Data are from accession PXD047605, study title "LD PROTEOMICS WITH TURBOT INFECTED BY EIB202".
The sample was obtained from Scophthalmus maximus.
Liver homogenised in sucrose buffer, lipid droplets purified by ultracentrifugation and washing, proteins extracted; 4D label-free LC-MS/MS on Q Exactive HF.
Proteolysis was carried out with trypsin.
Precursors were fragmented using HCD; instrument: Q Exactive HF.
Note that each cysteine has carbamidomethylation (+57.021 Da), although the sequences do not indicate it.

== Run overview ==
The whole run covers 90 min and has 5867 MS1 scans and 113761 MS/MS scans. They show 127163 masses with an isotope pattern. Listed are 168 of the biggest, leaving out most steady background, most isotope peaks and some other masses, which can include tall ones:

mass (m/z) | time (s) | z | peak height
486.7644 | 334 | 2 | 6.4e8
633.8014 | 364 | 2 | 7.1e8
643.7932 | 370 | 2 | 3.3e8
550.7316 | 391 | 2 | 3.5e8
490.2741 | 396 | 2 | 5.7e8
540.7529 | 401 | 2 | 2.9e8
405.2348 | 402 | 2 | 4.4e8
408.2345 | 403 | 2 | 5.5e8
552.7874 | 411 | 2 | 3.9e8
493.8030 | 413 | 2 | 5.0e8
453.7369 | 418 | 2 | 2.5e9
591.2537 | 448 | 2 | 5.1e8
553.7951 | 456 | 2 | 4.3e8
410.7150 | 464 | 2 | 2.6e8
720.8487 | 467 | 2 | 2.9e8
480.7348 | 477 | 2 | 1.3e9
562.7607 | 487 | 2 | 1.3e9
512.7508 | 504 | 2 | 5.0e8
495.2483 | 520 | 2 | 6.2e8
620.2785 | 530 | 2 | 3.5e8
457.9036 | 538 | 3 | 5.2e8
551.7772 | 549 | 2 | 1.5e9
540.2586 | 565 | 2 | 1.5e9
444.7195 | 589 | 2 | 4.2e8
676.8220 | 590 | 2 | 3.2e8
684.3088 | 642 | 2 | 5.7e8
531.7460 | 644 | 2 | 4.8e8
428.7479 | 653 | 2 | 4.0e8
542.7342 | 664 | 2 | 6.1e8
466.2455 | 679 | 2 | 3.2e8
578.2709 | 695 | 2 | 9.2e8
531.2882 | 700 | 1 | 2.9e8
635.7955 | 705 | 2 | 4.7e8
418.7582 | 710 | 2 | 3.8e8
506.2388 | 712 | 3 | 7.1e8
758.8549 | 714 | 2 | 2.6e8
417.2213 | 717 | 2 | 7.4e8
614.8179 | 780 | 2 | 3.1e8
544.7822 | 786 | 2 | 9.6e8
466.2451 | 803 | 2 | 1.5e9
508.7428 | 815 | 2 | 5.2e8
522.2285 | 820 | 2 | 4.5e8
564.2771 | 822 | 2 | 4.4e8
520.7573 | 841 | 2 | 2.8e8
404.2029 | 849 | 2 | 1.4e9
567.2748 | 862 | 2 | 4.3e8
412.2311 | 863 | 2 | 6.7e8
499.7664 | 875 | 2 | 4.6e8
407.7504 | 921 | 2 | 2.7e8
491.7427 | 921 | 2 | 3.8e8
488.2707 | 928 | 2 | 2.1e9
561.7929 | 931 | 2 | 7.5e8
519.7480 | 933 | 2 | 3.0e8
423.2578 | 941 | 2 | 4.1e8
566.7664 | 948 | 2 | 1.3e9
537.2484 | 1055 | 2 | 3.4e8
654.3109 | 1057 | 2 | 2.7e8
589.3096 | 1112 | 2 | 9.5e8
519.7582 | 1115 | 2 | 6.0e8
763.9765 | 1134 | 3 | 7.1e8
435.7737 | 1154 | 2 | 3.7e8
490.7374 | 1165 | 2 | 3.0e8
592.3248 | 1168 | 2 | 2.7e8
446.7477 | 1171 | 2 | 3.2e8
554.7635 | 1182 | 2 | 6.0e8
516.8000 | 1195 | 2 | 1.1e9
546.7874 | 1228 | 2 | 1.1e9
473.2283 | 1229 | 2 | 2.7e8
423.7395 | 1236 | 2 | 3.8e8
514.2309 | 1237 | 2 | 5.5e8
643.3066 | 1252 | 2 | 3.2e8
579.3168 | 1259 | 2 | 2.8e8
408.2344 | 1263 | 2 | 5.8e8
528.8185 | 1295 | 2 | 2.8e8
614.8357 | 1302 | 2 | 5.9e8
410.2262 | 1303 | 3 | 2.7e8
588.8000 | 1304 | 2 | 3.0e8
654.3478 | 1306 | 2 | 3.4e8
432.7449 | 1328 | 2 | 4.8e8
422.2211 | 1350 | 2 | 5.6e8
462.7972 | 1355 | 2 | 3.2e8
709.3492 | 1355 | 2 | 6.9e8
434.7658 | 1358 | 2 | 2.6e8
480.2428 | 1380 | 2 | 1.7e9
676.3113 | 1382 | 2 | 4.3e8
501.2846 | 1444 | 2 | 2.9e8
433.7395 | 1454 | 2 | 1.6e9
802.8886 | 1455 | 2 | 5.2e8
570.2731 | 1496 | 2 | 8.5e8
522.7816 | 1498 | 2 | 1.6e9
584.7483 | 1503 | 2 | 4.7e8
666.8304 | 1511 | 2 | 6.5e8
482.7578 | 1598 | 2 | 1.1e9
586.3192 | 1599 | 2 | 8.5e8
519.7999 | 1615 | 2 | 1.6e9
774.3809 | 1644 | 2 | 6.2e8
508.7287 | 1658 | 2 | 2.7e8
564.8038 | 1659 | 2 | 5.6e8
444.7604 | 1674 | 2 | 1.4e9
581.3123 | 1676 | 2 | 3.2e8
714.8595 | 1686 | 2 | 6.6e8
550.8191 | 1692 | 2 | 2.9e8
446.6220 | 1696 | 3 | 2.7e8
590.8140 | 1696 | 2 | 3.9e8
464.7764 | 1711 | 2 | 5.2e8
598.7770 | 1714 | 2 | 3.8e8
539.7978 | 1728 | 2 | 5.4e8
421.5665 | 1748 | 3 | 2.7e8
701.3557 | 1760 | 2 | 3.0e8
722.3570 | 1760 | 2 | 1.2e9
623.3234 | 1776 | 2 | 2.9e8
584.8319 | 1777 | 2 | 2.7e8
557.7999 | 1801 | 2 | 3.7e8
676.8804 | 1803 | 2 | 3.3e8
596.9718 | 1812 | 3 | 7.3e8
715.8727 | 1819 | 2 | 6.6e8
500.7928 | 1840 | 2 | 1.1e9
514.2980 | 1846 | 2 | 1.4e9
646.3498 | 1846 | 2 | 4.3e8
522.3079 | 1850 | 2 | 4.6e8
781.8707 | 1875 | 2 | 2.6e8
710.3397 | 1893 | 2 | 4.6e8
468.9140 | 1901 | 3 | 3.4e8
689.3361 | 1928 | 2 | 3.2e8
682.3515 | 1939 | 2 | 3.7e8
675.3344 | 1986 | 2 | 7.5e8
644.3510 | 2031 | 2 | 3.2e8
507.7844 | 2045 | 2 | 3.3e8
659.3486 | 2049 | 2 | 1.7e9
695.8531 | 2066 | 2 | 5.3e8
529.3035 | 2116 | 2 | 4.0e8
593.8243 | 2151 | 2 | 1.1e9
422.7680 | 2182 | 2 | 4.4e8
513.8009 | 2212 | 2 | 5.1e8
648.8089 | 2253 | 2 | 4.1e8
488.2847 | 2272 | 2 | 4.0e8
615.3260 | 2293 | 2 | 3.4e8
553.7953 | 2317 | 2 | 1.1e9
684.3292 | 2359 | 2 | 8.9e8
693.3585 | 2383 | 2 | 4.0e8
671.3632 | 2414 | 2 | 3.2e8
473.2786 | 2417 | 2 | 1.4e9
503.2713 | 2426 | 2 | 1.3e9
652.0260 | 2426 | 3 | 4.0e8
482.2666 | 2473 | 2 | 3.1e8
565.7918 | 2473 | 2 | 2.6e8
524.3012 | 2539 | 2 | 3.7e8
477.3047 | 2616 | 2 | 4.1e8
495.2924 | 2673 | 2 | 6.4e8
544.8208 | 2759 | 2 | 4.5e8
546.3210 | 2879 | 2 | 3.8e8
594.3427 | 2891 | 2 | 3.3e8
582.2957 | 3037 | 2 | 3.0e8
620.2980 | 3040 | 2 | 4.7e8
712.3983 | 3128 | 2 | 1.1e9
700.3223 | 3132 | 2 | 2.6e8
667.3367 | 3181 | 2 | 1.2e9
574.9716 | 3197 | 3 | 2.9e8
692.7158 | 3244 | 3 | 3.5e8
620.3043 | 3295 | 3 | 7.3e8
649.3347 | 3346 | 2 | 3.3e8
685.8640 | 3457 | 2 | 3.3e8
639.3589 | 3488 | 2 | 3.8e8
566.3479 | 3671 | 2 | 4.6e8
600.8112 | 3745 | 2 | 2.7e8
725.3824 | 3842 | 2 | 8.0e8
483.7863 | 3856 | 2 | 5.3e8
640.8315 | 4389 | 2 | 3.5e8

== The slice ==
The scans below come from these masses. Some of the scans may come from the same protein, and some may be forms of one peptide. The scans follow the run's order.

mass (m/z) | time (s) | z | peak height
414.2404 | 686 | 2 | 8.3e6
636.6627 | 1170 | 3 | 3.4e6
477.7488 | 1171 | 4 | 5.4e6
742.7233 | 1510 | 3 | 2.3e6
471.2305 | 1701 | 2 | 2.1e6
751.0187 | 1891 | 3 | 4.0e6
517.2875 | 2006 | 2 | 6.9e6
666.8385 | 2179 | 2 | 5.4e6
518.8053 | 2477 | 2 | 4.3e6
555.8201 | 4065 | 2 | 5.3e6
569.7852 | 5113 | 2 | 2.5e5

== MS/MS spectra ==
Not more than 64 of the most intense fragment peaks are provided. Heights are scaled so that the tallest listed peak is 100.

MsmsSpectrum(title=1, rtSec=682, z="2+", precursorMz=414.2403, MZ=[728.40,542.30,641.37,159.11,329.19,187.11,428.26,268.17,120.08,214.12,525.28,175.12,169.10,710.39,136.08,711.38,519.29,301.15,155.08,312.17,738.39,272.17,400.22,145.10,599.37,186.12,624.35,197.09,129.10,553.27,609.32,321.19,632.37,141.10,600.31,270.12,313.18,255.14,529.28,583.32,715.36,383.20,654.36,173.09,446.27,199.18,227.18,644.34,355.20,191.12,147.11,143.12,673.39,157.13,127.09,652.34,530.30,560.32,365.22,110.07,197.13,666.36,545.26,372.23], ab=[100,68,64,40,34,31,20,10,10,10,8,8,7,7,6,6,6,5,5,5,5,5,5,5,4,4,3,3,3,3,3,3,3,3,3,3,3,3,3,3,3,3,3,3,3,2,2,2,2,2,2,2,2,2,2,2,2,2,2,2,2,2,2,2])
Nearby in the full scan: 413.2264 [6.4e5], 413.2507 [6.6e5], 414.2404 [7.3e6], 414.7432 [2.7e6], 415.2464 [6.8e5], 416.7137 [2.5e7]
Candidate: VSVNVGPR
Confidence in the match: 99%
Runners-up: none close
Protein: Putative smoothelin-like protein 2 (SMAX5B_008474, A0A2U9B3W8)
Peaks accounted for: y1 175.12; y2 272.17; y3 329.19; y4 428.26; y5 542.30; y6 641.37; y6 2+ 321.19; y7 728.40; b2 187.11; b4 400.22; y2-NH3 255.14; y3-NH3 312.17; y5-NH3 525.28; y6-NH3 624.35; y7-H2O 710.39; y7-NH3 711.38; b2-H2O 169.10; b3-H2O 268.17; b4-NH3 383.20; a2 159.11; int(GP-CO) 127.09; int(GP) 155.08; int(VN-CO) 186.12; int(VN) 214.12; int(SVN) 301.15

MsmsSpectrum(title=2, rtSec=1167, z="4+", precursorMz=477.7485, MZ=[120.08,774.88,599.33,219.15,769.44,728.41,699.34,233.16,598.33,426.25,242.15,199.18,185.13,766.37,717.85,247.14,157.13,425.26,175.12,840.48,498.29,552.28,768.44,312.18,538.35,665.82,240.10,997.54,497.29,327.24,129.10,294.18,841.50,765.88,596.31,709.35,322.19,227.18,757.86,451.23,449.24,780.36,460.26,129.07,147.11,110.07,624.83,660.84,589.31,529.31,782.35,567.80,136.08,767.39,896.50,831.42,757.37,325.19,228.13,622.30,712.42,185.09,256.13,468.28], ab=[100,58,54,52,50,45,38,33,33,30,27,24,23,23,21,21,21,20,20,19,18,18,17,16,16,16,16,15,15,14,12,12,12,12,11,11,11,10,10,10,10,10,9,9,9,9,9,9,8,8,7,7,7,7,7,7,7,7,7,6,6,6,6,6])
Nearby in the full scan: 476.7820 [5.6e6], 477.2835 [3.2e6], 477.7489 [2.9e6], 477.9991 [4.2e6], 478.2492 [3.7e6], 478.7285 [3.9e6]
Candidate: VFINNEGHTETQLIHR
Confidence in the match: 99%
Runners-up: none close
Protein: Putative smoothelin-like protein 2 (SMAX5B_008474, A0A2U9B3W8)
Peaks accounted for: y1 175.12; y2 312.18; y3 425.26; y4 538.35; y7 896.50; y8 997.54; y9 2+ 567.80; y10 2+ 596.31; y11 2+ 660.84; y12 2+ 717.85; y13 2+ 774.88; y14 2+ 831.42; b2 247.14; y5-NH3 2+ 325.19; y12-NH3 2+ 709.35; y13-H2O 2+ 765.88; y13-NH3 2+ 766.37; b6-H2O 699.34; a2 219.15; int(LI-CO) 199.18; int(LI) 227.18; int(IN) 228.13; int(QL) 242.15; Imm-H 110.07; Imm-F 120.08

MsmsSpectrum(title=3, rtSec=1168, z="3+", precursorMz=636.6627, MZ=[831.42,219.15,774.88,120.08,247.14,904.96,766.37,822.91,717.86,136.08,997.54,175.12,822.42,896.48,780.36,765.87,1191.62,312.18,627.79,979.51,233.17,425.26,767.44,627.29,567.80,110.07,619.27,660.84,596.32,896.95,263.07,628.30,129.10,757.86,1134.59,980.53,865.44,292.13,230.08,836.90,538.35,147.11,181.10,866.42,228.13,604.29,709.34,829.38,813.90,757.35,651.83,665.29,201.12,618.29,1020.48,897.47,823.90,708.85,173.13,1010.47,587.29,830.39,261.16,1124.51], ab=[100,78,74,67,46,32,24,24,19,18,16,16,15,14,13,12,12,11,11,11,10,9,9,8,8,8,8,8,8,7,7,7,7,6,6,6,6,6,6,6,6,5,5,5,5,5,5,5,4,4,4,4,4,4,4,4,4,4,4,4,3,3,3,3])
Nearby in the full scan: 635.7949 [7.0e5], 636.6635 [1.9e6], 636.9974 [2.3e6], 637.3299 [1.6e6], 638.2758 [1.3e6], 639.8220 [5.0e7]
Same neutral mass as scan 2, in a different charge state and at about the same time. Recurring here: scan 2's y4, y8, y9 2+, y10 2+, y11 2+, y12 2+, y13 2+ and y14 2+.
Candidate: VFINNEGHTETQLIHR
Confidence in the match: 99%
Runners-up: none close
Protein: Putative smoothelin-like protein 2 (SMAX5B_008474, A0A2U9B3W8)
Peaks accounted for: y1 175.12; y2 312.18; y3 425.26; y4 538.35; y8 997.54; y9 2+ 567.80; y10 1191.62; y10 2+ 596.32; y11 2+ 660.84; y12 2+ 717.86; y13 2+ 774.88; y14 2+ 831.42; y15 2+ 904.96; b2 247.14; y11-H2O 2+ 651.83; y12-NH3 2+ 709.34; y13-H2O 2+ 765.87; y13-NH3 2+ 766.37; y14-H2O 2+ 822.42; y14-NH3 2+ 822.91; b7-NH3 757.35; b10-NH3 1124.51; a2 219.15; int(IN) 228.13; int(FI-CO) 233.17; int(FI) 261.16; Imm-H 110.07; Imm-F 120.08

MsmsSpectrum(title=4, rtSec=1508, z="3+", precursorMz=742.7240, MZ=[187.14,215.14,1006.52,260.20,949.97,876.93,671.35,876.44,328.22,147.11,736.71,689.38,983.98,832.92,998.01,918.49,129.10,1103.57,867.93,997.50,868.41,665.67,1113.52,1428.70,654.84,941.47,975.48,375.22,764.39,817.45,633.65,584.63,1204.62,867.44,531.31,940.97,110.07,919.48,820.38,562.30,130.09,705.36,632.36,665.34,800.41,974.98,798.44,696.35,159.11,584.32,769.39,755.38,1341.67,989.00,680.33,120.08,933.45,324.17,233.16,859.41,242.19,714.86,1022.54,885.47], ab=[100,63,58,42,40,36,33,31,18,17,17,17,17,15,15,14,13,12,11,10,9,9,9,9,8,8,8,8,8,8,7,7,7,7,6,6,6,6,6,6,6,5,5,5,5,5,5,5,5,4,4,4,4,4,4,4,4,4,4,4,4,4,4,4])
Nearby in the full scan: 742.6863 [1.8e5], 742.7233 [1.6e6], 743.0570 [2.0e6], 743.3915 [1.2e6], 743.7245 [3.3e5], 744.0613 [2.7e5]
Candidate: TILFSHVSHTGQTQGTGVDLK
Confidence in the match: 99%
Runners-up: none close
Protein: Putative smoothelin-like protein 2 (SMAX5B_008474, A0A2U9B3W8)
Peaks accounted for: y1 147.11; y2 260.20; y3 375.22; y5 531.31; y6 632.36; y7 689.38; y8 817.45; y9 918.49; y11 1103.57; y12 1204.62; y13 1341.67; y13 2+ 671.35; y14 1428.70; y14 2+ 714.86; y15 2+ 764.39; y16 2+ 832.92; y17 2+ 876.44; y18 2+ 949.97; y18 3+ 633.65; y19 2+ 1006.52; b2 215.14; b3 328.22; b9 1022.54; b10 2+ 562.30; b12 2+ 654.84; b13 2+ 705.36; b14 2+ 769.39; b17 2+ 876.93; b19 2+ 983.98; y1-H2O 129.10; y1-NH3 130.09; y2-H2O 242.19; y8-NH3 800.41; y15-H2O 2+ 755.38; y18-H2O 2+ 940.97; y18-NH3 2+ 941.47; y19-H2O 2+ 997.50; b13-H2O 2+ 696.35; b17-H2O 2+ 867.93; b17-NH3 2+ 868.41; b19-H2O 2+ 974.98; b19-NH3 2+ 975.48; a2 187.14; precursor-H2O 3+ 736.71; int(SHV) 324.17; Imm-H 110.07; Imm-F 120.08; y19-H2O 2+ isotope 998.01

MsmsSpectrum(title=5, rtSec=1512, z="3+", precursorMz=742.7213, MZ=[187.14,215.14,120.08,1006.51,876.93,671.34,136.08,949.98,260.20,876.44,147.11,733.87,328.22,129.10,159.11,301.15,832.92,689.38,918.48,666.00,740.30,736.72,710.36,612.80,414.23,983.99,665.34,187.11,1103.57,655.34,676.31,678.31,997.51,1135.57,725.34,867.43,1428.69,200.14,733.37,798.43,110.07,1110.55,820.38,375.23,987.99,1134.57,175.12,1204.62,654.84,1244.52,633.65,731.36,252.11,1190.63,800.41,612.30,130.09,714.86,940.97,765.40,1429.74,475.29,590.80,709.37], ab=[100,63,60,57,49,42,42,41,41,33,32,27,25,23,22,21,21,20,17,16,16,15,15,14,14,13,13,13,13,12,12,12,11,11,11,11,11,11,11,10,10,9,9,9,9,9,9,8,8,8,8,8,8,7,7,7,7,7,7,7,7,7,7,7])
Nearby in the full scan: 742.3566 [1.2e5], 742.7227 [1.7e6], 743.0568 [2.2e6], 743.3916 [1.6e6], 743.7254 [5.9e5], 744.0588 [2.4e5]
The same precursor as scan 4 and at about the same time. Shared peaks include that scan's y13 2+, y14, y14 2+, y16 2+, y17 2+, y18 2+, y18 3+ and y19 2+.
Candidate: TILFSHVSHTGQTQGTGVDLK
Confidence in the match: 99%
Runners-up: none close
Protein: Putative smoothelin-like protein 2 (SMAX5B_008474, A0A2U9B3W8)
Peaks accounted for: y1 147.11; y2 260.20; y3 375.23; y7 689.38; y9 918.48; y11 1103.57; y12 1204.62; y13 2+ 671.34; y14 1428.69; y14 2+ 714.86; y16 2+ 832.92; y17 2+ 876.44; y18 2+ 949.98; y18 3+ 633.65; y19 2+ 1006.51; b2 215.14; b3 328.22; b4 475.29; b11 2+ 590.80; b12 2+ 654.84; b17 2+ 876.93; b19 2+ 983.99; y1-H2O 129.10; y1-NH3 130.09; y8-NH3 800.41; y17-H2O 2+ 867.43; y18-H2O 2+ 940.97; y19-H2O 2+ 997.51; a2 187.14; precursor-H2O 3+ 736.72; int(VS-CO) 159.11; int(VS) 187.11; Imm-H 110.07; Imm-F 120.08; b12 2+ isotope 655.34

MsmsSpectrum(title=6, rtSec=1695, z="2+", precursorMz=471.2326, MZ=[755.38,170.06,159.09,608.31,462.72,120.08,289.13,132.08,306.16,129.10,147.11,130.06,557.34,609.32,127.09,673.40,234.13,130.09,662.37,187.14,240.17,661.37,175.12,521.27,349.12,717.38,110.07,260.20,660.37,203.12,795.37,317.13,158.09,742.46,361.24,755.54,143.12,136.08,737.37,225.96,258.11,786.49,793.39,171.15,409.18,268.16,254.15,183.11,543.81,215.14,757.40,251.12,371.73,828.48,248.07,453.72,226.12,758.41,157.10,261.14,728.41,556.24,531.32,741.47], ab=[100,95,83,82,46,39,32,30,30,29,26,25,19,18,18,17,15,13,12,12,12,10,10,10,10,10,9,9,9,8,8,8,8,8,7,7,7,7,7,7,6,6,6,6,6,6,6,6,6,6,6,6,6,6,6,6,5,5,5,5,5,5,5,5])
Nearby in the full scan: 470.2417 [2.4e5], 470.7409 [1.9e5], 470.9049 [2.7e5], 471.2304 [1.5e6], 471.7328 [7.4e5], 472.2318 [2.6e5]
Candidate: WFSCTLK
Confidence in the match: 99%
Runners-up: none close
Protein: Putative smoothelin-like protein 2 (SMAX5B_008474, A0A2U9B3W8)
Peaks accounted for: y1 147.11; y2 260.20; y3 361.24; y4 521.27; y4 2+ 261.14; y5 608.31; y6 755.38; y1-H2O 129.10; y1-NH3 130.09; y6-H2O 737.37; a2 306.16; precursor-NH3 2+ 462.72; int(SC) 248.07; int(SCT) 349.12; Imm-F 120.08; Imm-W 159.09

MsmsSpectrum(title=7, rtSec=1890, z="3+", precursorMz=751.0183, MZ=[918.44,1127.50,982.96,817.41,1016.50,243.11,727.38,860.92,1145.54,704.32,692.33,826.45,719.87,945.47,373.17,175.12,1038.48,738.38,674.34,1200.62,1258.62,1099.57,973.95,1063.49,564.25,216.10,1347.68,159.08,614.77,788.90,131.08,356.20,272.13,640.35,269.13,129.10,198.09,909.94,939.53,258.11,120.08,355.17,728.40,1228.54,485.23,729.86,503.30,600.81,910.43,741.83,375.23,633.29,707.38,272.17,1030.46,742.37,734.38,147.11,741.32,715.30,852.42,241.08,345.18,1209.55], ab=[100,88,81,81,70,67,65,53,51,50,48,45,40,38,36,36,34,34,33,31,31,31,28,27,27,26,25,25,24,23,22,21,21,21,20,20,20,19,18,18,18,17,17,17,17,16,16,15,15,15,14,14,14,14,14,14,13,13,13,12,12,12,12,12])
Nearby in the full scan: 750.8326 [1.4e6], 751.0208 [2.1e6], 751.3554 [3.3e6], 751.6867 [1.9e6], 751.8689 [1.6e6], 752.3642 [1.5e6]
Candidate: ASQEDSGTQFTCIVSHQSLR
Confidence in the match: 99%
Runners-up: none close
Protein: Putative smoothelin-like protein 2 (SMAX5B_008474, A0A2U9B3W8)
Peaks accounted for: y1 175.12; y3 375.23; y4 503.30; y5 640.35; y6 727.38; y7 826.45; y8 939.53; y9 1099.57; y10 1200.62; y10 2+ 600.81; y11 1347.68; y11 2+ 674.34; y12 2+ 738.38; y13 2+ 788.90; y14 2+ 817.41; y15 2+ 860.92; y16 2+ 918.44; y17 2+ 982.96; b2 159.08; y12-NH3 2+ 729.86; y17-H2O 2+ 973.95; y18-NH3 2+ 1038.48; b3-H2O 269.13; b19-NH3 2+ 1030.46; a2 131.08; int(SQ-H2O) 198.09; int(SQ) 216.10; int(QE) 258.11; Imm-F 120.08

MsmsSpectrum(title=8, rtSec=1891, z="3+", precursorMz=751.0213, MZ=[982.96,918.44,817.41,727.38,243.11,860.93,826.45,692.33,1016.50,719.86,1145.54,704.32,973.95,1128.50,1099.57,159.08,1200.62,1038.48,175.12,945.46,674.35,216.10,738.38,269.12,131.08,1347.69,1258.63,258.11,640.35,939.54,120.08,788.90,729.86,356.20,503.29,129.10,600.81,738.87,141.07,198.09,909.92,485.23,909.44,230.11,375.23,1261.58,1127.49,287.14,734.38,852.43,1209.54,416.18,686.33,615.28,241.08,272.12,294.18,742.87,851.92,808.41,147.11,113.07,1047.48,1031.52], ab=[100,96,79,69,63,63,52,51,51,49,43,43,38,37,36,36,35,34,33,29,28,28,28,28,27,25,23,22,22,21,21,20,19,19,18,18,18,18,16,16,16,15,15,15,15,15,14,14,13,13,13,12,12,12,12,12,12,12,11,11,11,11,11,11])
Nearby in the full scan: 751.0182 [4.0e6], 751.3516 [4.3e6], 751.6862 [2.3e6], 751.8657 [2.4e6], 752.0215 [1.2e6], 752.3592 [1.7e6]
Same precursor as scan 7 and at about the same time. The peaks in common include scan 7's y11, y11 2+, y12 2+, y13 2+, y14 2+, y15 2+, y16 2+ and y17 2+.
Candidate: ASQEDSGTQFTCIVSHQSLR
Confidence in the match: 99%
Runners-up: none close
Protein: Putative smoothelin-like protein 2 (SMAX5B_008474, A0A2U9B3W8)
Peaks accounted for: y1 175.12; y3 375.23; y4 503.29; y5 640.35; y6 727.38; y7 826.45; y8 939.54; y9 1099.57; y10 1200.62; y10 2+ 600.81; y11 1347.69; y11 2+ 674.35; y12 2+ 738.38; y13 2+ 788.90; y14 2+ 817.41; y15 2+ 860.93; y16 2+ 918.44; y17 2+ 982.96; b2 159.08; b3 287.14; b4 416.18; y12-NH3 2+ 729.86; y14-H2O 2+ 808.41; y15-H2O 2+ 851.92; y16-H2O 2+ 909.44; y16-NH3 2+ 909.92; y17-H2O 2+ 973.95; y18-NH3 2+ 1038.48; b2-H2O 141.07; b3-H2O 269.12; a2 131.08; int(SQ-H2O) 198.09; int(SQ) 216.10; int(TQ) 230.11; int(QE) 258.11; Imm-F 120.08

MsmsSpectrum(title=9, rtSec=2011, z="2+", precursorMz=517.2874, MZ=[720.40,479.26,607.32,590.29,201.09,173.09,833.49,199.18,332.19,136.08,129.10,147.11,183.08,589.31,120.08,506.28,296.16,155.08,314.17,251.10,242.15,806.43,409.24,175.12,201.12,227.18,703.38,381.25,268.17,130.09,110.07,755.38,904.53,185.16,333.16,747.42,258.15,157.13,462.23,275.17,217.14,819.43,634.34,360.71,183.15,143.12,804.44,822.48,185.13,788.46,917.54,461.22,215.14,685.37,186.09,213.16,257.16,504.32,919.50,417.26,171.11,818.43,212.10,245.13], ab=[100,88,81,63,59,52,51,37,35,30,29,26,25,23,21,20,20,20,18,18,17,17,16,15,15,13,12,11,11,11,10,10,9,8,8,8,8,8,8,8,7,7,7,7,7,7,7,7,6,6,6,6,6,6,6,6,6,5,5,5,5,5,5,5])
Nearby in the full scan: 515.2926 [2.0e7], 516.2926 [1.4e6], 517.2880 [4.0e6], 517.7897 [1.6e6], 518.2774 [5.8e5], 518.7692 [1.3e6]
Candidate: EALLQFGQK
Confidence in the match: 99%
Runners-up: none close
Protein: Putative smoothelin-like protein 2 (SMAX5B_008474, A0A2U9B3W8)
Peaks accounted for: y1 147.11; y2 275.17; y3 332.19; y4 479.26; y5 607.32; y6 720.40; y6 2+ 360.71; y7 833.49; y8 904.53; b2 201.09; b3 314.17; y1-H2O 129.10; y1-NH3 130.09; y2-H2O 257.16; y2-NH3 258.15; y4-NH3 462.23; y5-NH3 590.29; y6-NH3 703.38; b2-H2O 183.08; b3-H2O 296.16; b4-H2O 409.24; a2 173.09; int(AL-CO) 157.13; int(AL) 185.13; int(GQ) 186.09; int(LL-CO) 199.18; int(LL) 227.18; int(LQ) 242.15; int(QFG) 333.16; Imm-F 120.08

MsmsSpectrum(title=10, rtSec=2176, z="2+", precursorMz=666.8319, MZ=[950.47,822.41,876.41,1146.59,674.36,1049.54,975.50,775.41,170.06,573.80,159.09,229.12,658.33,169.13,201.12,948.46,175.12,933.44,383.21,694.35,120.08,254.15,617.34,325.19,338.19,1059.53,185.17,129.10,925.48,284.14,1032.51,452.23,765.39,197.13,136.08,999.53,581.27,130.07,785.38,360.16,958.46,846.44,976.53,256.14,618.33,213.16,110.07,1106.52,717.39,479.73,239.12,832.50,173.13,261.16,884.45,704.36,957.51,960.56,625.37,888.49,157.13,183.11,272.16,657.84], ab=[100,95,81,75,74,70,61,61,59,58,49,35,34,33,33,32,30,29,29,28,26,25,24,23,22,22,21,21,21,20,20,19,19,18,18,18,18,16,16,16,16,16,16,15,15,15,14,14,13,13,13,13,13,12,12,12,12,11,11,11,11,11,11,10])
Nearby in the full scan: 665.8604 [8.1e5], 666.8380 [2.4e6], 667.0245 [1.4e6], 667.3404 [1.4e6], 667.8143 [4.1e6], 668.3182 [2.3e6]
Candidate: WPVQGALEYNR
Confidence in the match: 90%
Runners-up: none close
Protein: Putative smoothelin-like protein 2 (SMAX5B_008474, A0A2U9B3W8)
Peaks accounted for: y1 175.12; y3 452.23; y4 581.27; y5 694.35; y6 765.39; y7 822.41; y8 950.47; y9 1049.54; y10 1146.59; y10 2+ 573.80; b2 284.14; b3 383.21; y8-NH3 933.44; y9-NH3 1032.51; a2 256.14; precursor-NH3 2+ 658.33; int(PV-CO) 169.13; int(PV) 197.13; int(PVQ) 325.19; Imm-Y 136.08; Imm-W 159.09
Likely co-fragmented peptide: LVANQVANDVSLTGGSAVQR (3+, m/z 667.02): b2 213.16; y6 617.34; b6 625.37; y7 674.36; y8 775.41; y9 888.49; b9 925.48

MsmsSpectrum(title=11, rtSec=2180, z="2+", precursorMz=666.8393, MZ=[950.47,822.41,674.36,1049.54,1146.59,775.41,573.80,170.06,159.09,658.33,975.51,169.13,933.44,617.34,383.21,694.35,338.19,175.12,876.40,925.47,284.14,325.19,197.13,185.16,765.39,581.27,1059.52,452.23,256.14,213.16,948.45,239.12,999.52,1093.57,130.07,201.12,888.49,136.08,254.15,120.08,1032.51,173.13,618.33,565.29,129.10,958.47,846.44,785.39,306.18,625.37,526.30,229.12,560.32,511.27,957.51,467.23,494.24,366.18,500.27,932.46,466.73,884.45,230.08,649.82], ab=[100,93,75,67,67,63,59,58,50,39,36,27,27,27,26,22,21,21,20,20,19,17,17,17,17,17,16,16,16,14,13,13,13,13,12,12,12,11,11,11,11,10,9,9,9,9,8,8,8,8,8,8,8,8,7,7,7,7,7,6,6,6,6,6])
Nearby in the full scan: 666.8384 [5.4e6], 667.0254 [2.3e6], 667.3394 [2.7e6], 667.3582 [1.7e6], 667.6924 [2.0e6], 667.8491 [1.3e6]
Same precursor as scan 10 and at about the same time. Shared peaks include that scan's y4, y5, y6, y7, y8, y9, y10 and y10 2+.
Candidate: WPVQGALEYNR
Confidence in the match: 99%
Runners-up: none close
Protein: Putative smoothelin-like protein 2 (SMAX5B_008474, A0A2U9B3W8)
Peaks accounted for: y1 175.12; y3 452.23; y4 581.27; y5 694.35; y6 765.39; y7 822.41; y8 950.47; y9 1049.54; y10 1146.59; y10 2+ 573.80; b2 284.14; b3 383.21; b4 511.27; y8-H2O 932.46; y8-NH3 933.44; y8-H2O 2+ 466.73; y9-NH3 1032.51; b4-NH3 494.24; a2 256.14; precursor-NH3 2+ 658.33; int(PV-CO) 169.13; int(PV) 197.13; int(PVQ) 325.19; Imm-Y 136.08; Imm-W 159.09; y8-H2O 2+ isotope 467.23
Likely co-fragmented peptide: LVANQVANDVSLTGGSAVQR (3+, m/z 667.02): b2 213.16; b5 526.30; y5 560.32; y6 617.34; y7 674.36; y8 775.41; y9 888.49; b9 925.47

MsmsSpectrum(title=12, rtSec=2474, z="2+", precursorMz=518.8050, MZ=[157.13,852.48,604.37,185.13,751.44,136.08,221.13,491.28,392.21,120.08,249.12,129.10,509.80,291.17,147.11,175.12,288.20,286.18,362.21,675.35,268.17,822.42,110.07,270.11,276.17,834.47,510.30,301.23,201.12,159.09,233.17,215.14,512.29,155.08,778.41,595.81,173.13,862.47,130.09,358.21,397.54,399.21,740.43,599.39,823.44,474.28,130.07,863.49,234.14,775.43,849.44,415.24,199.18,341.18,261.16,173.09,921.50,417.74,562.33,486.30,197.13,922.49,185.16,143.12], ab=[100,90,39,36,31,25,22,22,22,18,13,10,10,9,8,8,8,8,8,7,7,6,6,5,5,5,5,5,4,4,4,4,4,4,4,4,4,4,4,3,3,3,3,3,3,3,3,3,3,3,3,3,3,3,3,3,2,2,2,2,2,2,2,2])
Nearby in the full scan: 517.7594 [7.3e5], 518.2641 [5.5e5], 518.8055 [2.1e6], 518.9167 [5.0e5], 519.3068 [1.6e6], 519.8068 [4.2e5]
Candidate: AITFLVTGSK
Confidence in the match: 99%
Runners-up: none close
Protein: Putative smoothelin-like protein 2 (SMAX5B_008474, A0A2U9B3W8)
Peaks accounted for: y1 147.11; y2 234.14; y3 291.17; y4 392.21; y5 491.28; y6 604.37; y7 751.44; y8 852.48; b2 185.13; b3 286.18; y1-H2O 129.10; y1-NH3 130.09; y8-H2O 834.47; y8-H2O 2+ 417.74; y9-H2O 2+ 474.28; b3-H2O 268.17; b4-H2O 415.24; a2 157.13; precursor-H2O 2+ 509.80; int(VT-CO) 173.13; int(IT-H2O) 197.13; int(VT) 201.12; int(IT) 215.14; int(TF-CO) 221.13; int(FL-CO) 233.17; int(TF) 249.12; int(FL) 261.16; int(ITF) 362.21; Imm-F 120.08

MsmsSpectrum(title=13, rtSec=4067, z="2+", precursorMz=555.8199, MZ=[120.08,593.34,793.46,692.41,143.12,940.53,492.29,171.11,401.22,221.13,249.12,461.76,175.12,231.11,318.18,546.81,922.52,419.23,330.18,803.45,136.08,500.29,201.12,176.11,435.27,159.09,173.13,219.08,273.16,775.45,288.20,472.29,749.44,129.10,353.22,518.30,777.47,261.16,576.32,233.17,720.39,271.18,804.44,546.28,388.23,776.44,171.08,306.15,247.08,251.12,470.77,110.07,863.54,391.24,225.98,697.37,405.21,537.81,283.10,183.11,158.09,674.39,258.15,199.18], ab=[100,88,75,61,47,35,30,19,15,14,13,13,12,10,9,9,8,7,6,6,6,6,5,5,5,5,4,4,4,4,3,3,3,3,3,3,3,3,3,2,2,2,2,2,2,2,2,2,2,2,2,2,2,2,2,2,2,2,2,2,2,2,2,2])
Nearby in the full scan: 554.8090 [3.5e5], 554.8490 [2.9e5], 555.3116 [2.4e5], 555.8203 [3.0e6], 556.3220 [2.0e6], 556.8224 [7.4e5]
Candidate: GLFTVTGFLR
Confidence in the match: 99%
Runners-up: none close
Protein: Putative smoothelin-like protein 2 (SMAX5B_008474, A0A2U9B3W8)
Peaks accounted for: y1 175.12; y2 288.20; y3 435.27; y4 492.29; y5 593.34; y6 692.41; y7 793.46; y8 940.53; y8 2+ 470.77; b2 171.11; b3 318.18; b4 419.23; y1-NH3 158.09; y2-NH3 271.18; y5-NH3 576.32; y6-H2O 674.39; y7-H2O 775.45; y7-H2O 2+ 388.23; y8-H2O 922.52; y8-H2O 2+ 461.76; b4-H2O 401.22; b5-H2O 500.29; a2 143.12; a4 391.24; precursor-H2O 2+ 546.81; int(TV-CO) 173.13; int(TV-H2O) 183.11; int(TV) 201.12; int(FT-CO) 221.13; int(FT-H2O) 231.11; int(LF-CO) 233.17; int(FT) 249.12; int(VTG) 258.15; int(LF) 261.16; int(TGF) 306.15; int(VTGF) 405.21; Imm-F 120.08

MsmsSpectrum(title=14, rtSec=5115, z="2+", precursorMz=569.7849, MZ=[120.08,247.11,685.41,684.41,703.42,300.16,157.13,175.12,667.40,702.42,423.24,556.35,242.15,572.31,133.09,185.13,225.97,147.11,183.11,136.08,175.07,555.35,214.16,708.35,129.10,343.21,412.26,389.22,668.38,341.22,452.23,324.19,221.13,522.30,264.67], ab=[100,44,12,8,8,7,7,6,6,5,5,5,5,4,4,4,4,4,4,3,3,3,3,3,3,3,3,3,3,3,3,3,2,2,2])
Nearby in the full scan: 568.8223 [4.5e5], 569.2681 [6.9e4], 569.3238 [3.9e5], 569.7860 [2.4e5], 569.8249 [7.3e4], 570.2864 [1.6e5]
Candidate: unknown

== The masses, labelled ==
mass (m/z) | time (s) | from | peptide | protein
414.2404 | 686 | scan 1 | VSVNVGPR | Putative smoothelin-like protein 2 (A0A2U9B3W8)
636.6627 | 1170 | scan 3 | VFINNEGHTETQLIHR | Putative smoothelin-like protein 2 (A0A2U9B3W8)
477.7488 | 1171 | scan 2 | VFINNEGHTETQLIHR | Putative smoothelin-like protein 2 (A0A2U9B3W8)
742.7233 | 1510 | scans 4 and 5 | TILFSHVSHTGQTQGTGVDLK | Putative smoothelin-like protein 2 (A0A2U9B3W8)
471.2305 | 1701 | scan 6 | WFSCTLK | Putative smoothelin-like protein 2 (A0A2U9B3W8)
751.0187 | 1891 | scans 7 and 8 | ASQEDSGTQFTCIVSHQSLR | Putative smoothelin-like protein 2 (A0A2U9B3W8)
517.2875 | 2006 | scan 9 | EALLQFGQK | Putative smoothelin-like protein 2 (A0A2U9B3W8)
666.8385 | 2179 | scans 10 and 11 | WPVQGALEYNR | Putative smoothelin-like protein 2 (A0A2U9B3W8)
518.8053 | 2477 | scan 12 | AITFLVTGSK | Putative smoothelin-like protein 2 (A0A2U9B3W8)
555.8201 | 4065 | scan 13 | GLFTVTGFLR | Putative smoothelin-like protein 2 (A0A2U9B3W8)
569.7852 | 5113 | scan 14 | unknown | -

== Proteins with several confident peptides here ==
- Scans 1, 2, 3, 4, 5, 6, 7, 8, 9, 10, 11, 12 and 13: 9 peptides of Putative smoothelin-like protein 2 (SMAX5B_008474, A0A2U9B3W8). These scans cover residues 35-59, 68-77, 108-125, 129-138, 214-234, 281-288 and 361-380 of its 1005 residues.